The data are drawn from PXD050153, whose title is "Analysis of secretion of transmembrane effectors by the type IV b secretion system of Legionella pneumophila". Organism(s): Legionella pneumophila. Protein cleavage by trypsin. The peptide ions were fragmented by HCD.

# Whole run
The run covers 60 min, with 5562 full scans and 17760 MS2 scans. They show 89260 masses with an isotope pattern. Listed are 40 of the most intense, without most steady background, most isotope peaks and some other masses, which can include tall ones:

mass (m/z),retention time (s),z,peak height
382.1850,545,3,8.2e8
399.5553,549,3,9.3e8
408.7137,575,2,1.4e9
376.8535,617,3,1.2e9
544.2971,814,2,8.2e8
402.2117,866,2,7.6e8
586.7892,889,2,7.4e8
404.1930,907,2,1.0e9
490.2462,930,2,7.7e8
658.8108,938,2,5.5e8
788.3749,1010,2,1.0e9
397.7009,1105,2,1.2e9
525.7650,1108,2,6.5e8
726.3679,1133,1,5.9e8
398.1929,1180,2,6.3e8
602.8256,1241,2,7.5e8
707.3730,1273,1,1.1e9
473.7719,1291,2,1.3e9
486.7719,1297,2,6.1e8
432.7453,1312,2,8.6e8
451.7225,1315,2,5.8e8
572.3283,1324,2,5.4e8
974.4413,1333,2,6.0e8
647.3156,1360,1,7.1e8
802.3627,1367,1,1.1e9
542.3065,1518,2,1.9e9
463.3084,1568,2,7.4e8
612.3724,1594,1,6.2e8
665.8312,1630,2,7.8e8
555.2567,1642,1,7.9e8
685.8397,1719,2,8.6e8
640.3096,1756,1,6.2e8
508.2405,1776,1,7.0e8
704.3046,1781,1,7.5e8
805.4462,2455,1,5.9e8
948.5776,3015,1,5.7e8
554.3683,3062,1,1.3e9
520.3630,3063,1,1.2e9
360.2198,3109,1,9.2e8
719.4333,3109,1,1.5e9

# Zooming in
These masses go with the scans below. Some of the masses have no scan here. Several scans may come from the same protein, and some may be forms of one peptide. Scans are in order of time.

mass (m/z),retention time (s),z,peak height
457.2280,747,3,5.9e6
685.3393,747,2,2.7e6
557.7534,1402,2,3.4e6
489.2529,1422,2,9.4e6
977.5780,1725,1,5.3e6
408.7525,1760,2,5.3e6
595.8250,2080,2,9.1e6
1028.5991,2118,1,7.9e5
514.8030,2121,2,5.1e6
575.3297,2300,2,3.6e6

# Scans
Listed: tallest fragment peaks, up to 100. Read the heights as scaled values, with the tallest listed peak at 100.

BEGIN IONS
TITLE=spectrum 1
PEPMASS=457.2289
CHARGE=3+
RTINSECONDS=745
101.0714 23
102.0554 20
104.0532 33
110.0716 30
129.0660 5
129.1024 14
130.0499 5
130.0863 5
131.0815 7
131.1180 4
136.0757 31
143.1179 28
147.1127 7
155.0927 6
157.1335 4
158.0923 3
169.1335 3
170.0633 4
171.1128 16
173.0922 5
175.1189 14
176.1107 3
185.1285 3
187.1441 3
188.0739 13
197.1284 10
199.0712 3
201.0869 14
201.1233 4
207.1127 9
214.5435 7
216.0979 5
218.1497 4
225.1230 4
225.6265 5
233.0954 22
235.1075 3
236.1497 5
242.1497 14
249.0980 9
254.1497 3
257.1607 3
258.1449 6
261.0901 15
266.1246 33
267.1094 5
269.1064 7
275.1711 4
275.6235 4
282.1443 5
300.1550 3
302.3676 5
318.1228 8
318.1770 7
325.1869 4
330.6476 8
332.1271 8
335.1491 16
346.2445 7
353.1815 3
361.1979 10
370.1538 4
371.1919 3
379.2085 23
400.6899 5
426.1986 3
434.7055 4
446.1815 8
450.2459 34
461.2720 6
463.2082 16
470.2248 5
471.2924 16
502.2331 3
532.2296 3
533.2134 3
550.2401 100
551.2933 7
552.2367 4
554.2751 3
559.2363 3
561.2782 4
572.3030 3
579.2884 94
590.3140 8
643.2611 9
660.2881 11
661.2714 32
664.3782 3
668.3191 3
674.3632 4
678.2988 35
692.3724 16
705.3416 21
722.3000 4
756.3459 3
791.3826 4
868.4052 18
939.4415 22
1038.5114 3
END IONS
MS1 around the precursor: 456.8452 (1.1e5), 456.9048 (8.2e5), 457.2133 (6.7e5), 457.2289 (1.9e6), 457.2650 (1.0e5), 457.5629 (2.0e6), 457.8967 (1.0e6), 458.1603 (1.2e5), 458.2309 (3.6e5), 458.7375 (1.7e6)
Fragment annotation:
175.1189  y1 +R
335.1491  y2 +C(cam)
463.2082  y3 +Q
550.2401  y4 +S
275.6235  y4^2
678.2988  y5 +Q
791.3826  y6 +L
266.1246  b2 +HQ
379.2085  b3 +L
450.2459  b4 +A
225.6265  b4^2
579.2884  b5 +E
692.3724  b6 +L
158.0923  y1-NH3
318.1228  y2-NH3
446.1815  y3-NH3
532.2296  y4-H2O
533.2134  y4-NH3
267.1094  y4-NH3^2
660.2881  y5-H2O
661.2714  y5-NH3
330.6476  y5-H2O^2
249.0980  b2-NH3
361.1979  b3-H2O
561.2782  b5-H2O
674.3632  b6-H2O
551.2933  a5
664.3782  a6
157.1335  int. LA-CO
173.0922  int. AE-CO
185.1285  int. LA
201.0869  int. AE
216.0979  int. QS
242.1497  int. QL
353.1815  int. ELQ-H2O
371.1919  int. ELQ
101.0714  imm(Q)
102.0554  imm(E)
110.0716  imm(H)
Best match: HQLAELQSQC(cam)R, probability 90%
Source protein: Mechanosensitive ion channel (JBJ86_03065, A0AAN5SZU3)

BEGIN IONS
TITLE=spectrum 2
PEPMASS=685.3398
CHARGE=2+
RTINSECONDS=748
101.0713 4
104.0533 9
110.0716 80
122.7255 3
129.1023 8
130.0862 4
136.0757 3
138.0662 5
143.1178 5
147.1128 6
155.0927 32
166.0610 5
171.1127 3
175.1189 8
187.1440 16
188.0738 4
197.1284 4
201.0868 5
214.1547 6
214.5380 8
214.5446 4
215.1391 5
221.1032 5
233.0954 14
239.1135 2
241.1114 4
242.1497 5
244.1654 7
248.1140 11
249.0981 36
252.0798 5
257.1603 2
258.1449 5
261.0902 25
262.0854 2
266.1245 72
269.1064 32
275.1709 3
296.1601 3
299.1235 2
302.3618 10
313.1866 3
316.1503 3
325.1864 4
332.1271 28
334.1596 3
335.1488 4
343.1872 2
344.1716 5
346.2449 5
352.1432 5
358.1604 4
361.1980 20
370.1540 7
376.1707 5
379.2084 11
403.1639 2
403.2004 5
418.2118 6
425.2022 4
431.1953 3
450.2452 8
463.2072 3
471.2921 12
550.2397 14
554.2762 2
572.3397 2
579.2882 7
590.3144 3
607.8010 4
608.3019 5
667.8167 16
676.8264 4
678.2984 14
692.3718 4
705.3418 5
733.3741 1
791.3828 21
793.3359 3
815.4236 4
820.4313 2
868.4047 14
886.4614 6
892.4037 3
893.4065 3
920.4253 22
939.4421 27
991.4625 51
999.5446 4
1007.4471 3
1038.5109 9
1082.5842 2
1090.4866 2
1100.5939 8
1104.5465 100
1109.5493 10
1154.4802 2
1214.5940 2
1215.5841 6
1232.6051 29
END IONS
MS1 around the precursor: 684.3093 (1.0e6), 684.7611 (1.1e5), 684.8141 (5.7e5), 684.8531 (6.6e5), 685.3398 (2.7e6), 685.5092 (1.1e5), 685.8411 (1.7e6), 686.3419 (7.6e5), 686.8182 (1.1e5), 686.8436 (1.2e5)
The same neutral mass as scan 1, at another charge and at about the same time. Shared peaks include scan 1's b5, b6, y1, y2, y3, y4, y5 and y6.
Fragment annotation:
175.1189  y1 +R
335.1488  y2 +C(cam)
463.2072  y3 +Q
550.2397  y4 +S
678.2984  y5 +Q
791.3828  y6 +L
920.4253  y7 +E
991.4625  y8 +A
1104.5465  y9 +L
1232.6051  y10 +Q
266.1245  b2 +HQ
379.2084  b3 +L
450.2452  b4 +A
579.2882  b5 +E
692.3718  b6 +L
820.4313  b7 +Q
1214.5940  y10-H2O
1215.5841  y10-NH3
607.8010  y10-H2O^2
248.1140  b2-H2O
249.0981  b2-NH3
361.1980  b3-H2O
676.8264  precursor-NH3^2
201.0868  int. AE
214.1547  int. QL-CO
242.1497  int. QL
313.1866  int. QLA
101.0713  imm(Q)
110.0716  imm(H)
608.3019  y10-H2O^2 13C
Best match: HQLAELQSQC(cam)R, probability 90%
Source protein: Mechanosensitive ion channel (JBJ86_03065, A0AAN5SZU3)

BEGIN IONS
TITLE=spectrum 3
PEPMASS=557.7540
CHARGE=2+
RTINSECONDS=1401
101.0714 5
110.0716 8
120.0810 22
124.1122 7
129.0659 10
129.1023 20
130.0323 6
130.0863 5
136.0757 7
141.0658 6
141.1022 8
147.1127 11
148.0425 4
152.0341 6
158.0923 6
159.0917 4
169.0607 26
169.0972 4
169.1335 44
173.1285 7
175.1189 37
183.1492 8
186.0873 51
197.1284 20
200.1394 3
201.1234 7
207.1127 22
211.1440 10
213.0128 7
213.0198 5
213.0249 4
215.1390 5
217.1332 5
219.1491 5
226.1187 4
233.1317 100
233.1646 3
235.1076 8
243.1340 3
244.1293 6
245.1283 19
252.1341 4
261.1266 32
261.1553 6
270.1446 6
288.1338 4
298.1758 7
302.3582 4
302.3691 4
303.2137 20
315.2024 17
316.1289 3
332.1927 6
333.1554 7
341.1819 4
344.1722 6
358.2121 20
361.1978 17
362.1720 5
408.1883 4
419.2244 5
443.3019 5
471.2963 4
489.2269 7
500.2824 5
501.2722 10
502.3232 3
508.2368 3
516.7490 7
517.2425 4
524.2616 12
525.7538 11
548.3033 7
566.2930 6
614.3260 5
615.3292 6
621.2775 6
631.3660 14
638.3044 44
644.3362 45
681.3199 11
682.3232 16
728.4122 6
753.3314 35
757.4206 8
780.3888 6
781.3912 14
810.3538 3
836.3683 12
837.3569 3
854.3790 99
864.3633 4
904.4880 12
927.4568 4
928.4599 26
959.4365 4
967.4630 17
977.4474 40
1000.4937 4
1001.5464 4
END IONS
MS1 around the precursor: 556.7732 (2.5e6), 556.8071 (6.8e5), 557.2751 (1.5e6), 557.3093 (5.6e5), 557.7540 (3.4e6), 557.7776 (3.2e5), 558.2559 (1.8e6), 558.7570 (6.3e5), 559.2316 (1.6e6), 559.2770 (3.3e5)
Fragment annotation:
175.1189  y1 +R
361.1978  y2 +W
524.2616  y3 +Y
638.3044  y4 +N
753.3314  y5 +D
854.3790  y6 +T
967.4630  y7 +L
261.1266  b2 +M(ox)L
362.1720  b3 +T
158.0923  y1-NH3
344.1722  y2-NH3
621.2775  y4-NH3
836.3683  y6-H2O
837.3569  y6-NH3
197.1284  b2-CH4SO
298.1758  b3-CH4SO
233.1317  a2
525.7538  precursor-CH4SO^2
136.0757  imm(Y)
159.0917  imm(W)
Best match: M(ox)LTDNYWR, probability 99%
Source protein: Mechanosensitive ion channel (JBJ86_03065, A0AAN5SZU3)

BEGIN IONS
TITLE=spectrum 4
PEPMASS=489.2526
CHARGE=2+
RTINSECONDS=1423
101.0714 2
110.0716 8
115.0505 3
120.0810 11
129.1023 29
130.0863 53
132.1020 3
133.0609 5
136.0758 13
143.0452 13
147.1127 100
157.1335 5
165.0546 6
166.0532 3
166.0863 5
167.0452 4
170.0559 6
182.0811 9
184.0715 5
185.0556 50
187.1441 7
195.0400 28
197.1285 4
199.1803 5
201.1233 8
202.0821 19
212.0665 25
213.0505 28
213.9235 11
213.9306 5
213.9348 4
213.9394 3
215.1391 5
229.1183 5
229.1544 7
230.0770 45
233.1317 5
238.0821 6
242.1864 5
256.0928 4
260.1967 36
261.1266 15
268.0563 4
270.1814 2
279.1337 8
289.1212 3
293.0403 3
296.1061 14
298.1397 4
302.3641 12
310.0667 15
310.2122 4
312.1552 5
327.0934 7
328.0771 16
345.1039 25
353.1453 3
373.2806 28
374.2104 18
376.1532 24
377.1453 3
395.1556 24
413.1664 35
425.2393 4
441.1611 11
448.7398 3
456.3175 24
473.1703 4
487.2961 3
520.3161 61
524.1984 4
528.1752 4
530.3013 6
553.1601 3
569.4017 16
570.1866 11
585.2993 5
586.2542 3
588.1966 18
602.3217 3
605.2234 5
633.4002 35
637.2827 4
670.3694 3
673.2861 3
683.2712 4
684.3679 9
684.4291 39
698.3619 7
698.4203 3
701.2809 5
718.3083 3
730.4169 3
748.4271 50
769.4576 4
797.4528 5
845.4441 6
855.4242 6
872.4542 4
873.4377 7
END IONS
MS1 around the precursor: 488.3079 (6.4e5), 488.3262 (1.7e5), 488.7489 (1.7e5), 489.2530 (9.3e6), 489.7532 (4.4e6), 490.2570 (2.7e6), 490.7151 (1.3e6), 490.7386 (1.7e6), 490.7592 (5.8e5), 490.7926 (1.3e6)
Fragment annotation:
147.1127  y1 +K
260.1967  y2 +L
373.2806  y3 +L
520.3161  y4 +M(ox)
748.4271  y6 +ID
115.0505  b2 +GG
230.0770  b3 +D
605.2234  b6 +IDM(ox)
718.3083  b7 +L
129.1023  y1-H2O
130.0863  y1-NH3
242.1864  y2-H2O
456.3175  y4-CH4SO
684.4291  y6-CH4SO
730.4169  y6-H2O
845.4441  y7-H2O
212.0665  b3-H2O
202.0821  a3
374.2104  int. M(ox)LL
376.1532  int. IDM(ox)
Best match: GGDIDM(ox)LLK, probability 60%; alternatively GGDDIM(ox)LLK, probability 40%
Source protein: Uncharacterized protein (C3928_10580, A0A133WX90), if the peptide is right

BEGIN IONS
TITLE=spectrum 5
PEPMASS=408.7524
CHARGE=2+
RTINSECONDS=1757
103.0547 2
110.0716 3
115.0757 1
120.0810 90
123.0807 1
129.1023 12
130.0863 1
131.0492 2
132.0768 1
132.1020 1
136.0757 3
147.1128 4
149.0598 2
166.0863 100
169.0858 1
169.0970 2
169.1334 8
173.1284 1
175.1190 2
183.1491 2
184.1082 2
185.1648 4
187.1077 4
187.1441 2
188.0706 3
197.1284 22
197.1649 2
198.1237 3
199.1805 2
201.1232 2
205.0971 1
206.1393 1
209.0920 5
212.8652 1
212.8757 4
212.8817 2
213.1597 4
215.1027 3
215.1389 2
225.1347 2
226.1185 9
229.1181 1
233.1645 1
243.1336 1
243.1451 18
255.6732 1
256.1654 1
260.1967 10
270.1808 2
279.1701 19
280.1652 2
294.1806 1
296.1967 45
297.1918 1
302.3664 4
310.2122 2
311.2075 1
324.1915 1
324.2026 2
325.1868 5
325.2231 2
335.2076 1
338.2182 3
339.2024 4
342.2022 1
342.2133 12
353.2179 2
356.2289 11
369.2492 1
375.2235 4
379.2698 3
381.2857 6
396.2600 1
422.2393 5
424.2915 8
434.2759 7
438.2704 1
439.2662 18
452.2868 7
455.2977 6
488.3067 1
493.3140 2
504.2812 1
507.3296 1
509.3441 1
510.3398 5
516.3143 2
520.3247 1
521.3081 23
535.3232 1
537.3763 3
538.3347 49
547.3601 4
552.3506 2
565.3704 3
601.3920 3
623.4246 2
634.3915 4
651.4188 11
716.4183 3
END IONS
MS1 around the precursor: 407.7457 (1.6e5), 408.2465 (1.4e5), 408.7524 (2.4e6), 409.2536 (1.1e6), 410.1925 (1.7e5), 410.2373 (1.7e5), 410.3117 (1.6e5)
Fragment annotation:
166.0863  y1 +F
279.1701  y2 +L
243.1451  b2 +NK
439.2662  b4 +PV
538.3347  b5 +V
651.4188  b6 +L
225.1347  b2-H2O
226.1185  b2-NH3
422.2393  b4-NH3
520.3247  b5-H2O
521.3081  b5-NH3
634.3915  b6-NH3
510.3398  a5
623.4246  a6
169.1334  int. PV-CO
185.1648  int. VL-CO
197.1284  int. PV
213.1597  int. VL
296.1967  int. PVV
325.2231  int. KPV
424.2915  int. KPVV
120.0810  imm(F)
Best match: NKPVVLF, probability 80%; alternatively NKVPVLF, probability 5%; alternatively none of these, probability 15%
Source protein: Mechanosensitive ion channel (JBJ86_03065, A0AAN5SZU3), if the peptide is right

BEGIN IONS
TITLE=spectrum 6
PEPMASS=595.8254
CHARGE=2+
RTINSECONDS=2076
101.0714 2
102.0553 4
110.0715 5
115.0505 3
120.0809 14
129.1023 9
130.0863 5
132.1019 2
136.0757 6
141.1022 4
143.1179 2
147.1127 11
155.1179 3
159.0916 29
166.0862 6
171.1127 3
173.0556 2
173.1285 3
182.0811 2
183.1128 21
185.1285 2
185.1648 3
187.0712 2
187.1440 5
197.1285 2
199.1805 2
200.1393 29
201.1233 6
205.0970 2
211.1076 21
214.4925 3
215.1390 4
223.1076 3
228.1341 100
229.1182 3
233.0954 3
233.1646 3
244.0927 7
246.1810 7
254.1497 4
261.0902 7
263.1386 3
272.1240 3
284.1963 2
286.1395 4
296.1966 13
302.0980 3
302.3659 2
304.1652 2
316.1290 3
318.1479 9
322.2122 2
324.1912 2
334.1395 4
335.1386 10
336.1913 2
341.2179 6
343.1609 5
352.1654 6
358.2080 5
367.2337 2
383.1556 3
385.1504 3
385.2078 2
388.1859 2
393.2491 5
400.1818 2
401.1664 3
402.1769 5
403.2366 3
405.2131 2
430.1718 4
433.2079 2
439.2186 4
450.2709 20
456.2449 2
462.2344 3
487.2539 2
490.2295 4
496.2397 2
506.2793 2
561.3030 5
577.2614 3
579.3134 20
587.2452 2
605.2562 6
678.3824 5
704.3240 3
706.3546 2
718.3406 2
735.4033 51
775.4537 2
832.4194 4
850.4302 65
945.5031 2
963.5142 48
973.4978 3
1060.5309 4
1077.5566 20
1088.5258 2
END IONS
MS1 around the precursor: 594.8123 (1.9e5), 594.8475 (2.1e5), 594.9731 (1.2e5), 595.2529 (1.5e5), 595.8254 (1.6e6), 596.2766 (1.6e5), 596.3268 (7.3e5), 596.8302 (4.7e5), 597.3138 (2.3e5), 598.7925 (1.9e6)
Fragment annotation:
147.1127  y1 +K
246.1810  y2 +V
393.2491  y3 +F
450.2709  y4 +G
579.3134  y5 +E
678.3824  y6 +V
735.4033  y7 +G
850.4302  y8 +D
963.5142  y9 +I
1077.5566  y10 +N
228.1341  b2 +IN
341.2179  b3 +I
456.2449  b4 +D
129.1023  y1-H2O
130.0863  y1-NH3
561.3030  y5-H2O
832.4194  y8-H2O
945.5031  y9-H2O
1060.5309  y10-NH3
211.1076  b2-NH3
324.1912  b3-NH3
439.2186  b4-NH3
496.2397  b5-NH3
200.1393  a2
173.0556  int. DG
187.0712  int. EG
201.1233  int. ID-CO
205.0970  int. GF
229.1182  int. ID
272.1240  int. DGV
286.1395  int. IDG
304.1652  int. GFV
316.1290  int. EGF-H2O
334.1395  int. EGF
343.1609  int. NID
385.2078  int. IDGV
400.1818  int. NIDG
401.1664  int. DGVE
433.2079  int. VEGF
102.0553  imm(E)
120.0809  imm(F)
Best match: INIDGVEGFVK, probability 99%
Source protein: Mechanosensitive ion channel (JBJ86_03065, A0AAN5SZU3)

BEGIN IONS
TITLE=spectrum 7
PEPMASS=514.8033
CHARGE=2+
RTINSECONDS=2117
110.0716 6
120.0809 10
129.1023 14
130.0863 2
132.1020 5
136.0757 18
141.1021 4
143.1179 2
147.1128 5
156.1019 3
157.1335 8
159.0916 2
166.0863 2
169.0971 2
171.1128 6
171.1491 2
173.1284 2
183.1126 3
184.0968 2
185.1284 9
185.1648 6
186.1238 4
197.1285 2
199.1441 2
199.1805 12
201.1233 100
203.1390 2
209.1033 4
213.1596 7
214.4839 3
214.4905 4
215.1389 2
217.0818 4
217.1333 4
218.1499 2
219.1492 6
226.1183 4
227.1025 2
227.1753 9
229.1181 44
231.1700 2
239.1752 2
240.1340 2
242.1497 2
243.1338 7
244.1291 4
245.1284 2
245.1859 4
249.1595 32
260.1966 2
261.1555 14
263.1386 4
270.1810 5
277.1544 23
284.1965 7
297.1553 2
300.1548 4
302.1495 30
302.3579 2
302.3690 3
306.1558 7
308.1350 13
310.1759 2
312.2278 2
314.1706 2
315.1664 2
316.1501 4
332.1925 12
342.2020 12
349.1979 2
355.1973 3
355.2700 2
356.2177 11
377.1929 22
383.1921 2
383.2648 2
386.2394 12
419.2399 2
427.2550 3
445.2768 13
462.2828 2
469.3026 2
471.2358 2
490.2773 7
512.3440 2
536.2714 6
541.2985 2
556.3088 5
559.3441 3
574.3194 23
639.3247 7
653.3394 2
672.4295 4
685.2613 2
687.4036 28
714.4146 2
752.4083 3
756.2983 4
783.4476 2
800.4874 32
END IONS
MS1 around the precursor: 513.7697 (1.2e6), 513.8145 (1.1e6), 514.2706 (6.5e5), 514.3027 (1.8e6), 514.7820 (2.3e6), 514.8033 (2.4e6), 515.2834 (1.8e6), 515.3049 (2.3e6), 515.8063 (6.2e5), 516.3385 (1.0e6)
Fragment annotation:
147.1128  y1 +K
261.1555  y2 +N
332.1925  y3 +A
445.2768  y4 +I
574.3194  y5 +E
687.4036  y6 +L
800.4874  y7 +L
229.1181  b2 +DI
342.2020  b3 +L
129.1023  y1-H2O
130.0863  y1-NH3
244.1291  y2-NH3
315.1664  y3-NH3
556.3088  y5-H2O
201.1233  a2
314.1706  int. EIA
356.2177  int. LLE
427.2550  int. LEIA
469.3026  int. ILLE
Best match: DILLEIANK, probability 99%
Source protein: Mechanosensitive ion channel (JBJ86_03065, A0AAN5SZU3)

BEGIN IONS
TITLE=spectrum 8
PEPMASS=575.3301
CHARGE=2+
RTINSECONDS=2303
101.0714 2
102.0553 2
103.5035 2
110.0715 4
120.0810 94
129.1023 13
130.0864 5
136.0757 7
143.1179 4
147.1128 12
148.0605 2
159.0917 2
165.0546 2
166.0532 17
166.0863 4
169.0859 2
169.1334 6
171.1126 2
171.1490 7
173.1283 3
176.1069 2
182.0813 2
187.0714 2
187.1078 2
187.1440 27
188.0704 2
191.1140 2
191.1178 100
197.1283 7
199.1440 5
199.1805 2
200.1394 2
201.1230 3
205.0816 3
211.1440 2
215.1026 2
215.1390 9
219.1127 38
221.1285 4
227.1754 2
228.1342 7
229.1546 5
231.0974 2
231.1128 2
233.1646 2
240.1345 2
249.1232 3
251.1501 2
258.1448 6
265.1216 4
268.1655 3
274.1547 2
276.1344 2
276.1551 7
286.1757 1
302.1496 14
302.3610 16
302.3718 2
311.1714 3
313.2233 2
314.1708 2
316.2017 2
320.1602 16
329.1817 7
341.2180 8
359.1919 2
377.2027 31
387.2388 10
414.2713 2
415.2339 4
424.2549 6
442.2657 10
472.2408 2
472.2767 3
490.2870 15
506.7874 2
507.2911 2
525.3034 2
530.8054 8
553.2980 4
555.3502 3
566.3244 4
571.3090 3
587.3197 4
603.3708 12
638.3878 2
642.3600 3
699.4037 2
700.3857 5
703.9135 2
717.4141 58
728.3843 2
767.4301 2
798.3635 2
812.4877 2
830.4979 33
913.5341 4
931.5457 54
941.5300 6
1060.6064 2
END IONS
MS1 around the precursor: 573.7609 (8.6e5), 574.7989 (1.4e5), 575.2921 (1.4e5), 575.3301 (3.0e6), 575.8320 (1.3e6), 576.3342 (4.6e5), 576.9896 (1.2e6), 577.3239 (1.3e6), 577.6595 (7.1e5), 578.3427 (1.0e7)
Fragment annotation:
147.1128  y1 +K
276.1551  y2 +E
377.2027  y3 +T
490.2870  y4 +L
603.3708  y5 +L
717.4141  y6 +N
830.4979  y7 +I
931.5457  y8 +T
219.1127  b2 +AF
320.1602  b3 +T
129.1023  y1-H2O
130.0864  y1-NH3
258.1448  y2-H2O
359.1919  y3-H2O
472.2767  y4-H2O
699.4037  y6-H2O
700.3857  y6-NH3
812.4877  y7-H2O
913.5341  y8-H2O
1060.6064  y9-H2O
530.8054  y9-H2O^2
302.1496  b3-H2O
415.2339  b4-H2O
642.3600  b6-H2O
191.1178  a2
566.3244  precursor-H2O^2
187.1440  int. TI-CO
197.1283  int. TI-H2O
199.1805  int. LL-CO
200.1394  int. IN-CO
215.1390  int. TI
221.1285  int. FT-CO
227.1754  int. LL
228.1342  int. IN
231.0974  int. TE
231.1128  int. FT-H2O
249.1232  int. FT
311.1714  int. TIN-H2O
329.1817  int. TIN
341.2180  int. INL
442.2657  int. TINL
102.0553  imm(E)
120.0810  imm(F)
Best match: AFTINLLTEK, probability 99%
Source protein: Putative conjugative transfer protein TraK (lpg2090, Q5ZTS1)

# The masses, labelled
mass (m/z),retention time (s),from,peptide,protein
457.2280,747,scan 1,HQLAELQSQC(cam)R,Mechanosensitive ion channel (A0AAN5SZU3)
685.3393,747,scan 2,HQLAELQSQC(cam)R,Mechanosensitive ion channel (A0AAN5SZU3)
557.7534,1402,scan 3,M(ox)LTDNYWR,Mechanosensitive ion channel (A0AAN5SZU3)
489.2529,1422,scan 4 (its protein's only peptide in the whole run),GGDIDM(ox)LLK (uncertain),"Uncharacterized protein (A0A133WX90), if the peptide is right (rests on one peptide)"
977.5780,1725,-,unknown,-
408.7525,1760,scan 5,NKPVVLF (uncertain),"Mechanosensitive ion channel (A0AAN5SZU3), if the peptide is right"
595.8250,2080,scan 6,INIDGVEGFVK,Mechanosensitive ion channel (A0AAN5SZU3)
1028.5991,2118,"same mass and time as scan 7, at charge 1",DILLEIANK,Mechanosensitive ion channel (A0AAN5SZU3)
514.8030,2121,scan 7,DILLEIANK,Mechanosensitive ion channel (A0AAN5SZU3)
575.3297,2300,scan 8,AFTINLLTEK,Putative conjugative transfer protein TraK (Q5ZTS1)

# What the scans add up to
- Scans 1, 2, 3, 6 and 7: 4 peptides of Mechanosensitive ion channel (JBJ86_03065, A0AAN5SZU3). These scans cover residues 114-124, 602-612, 645-652 and 670-678 of its 739 residues. Scan 5 may belong here too.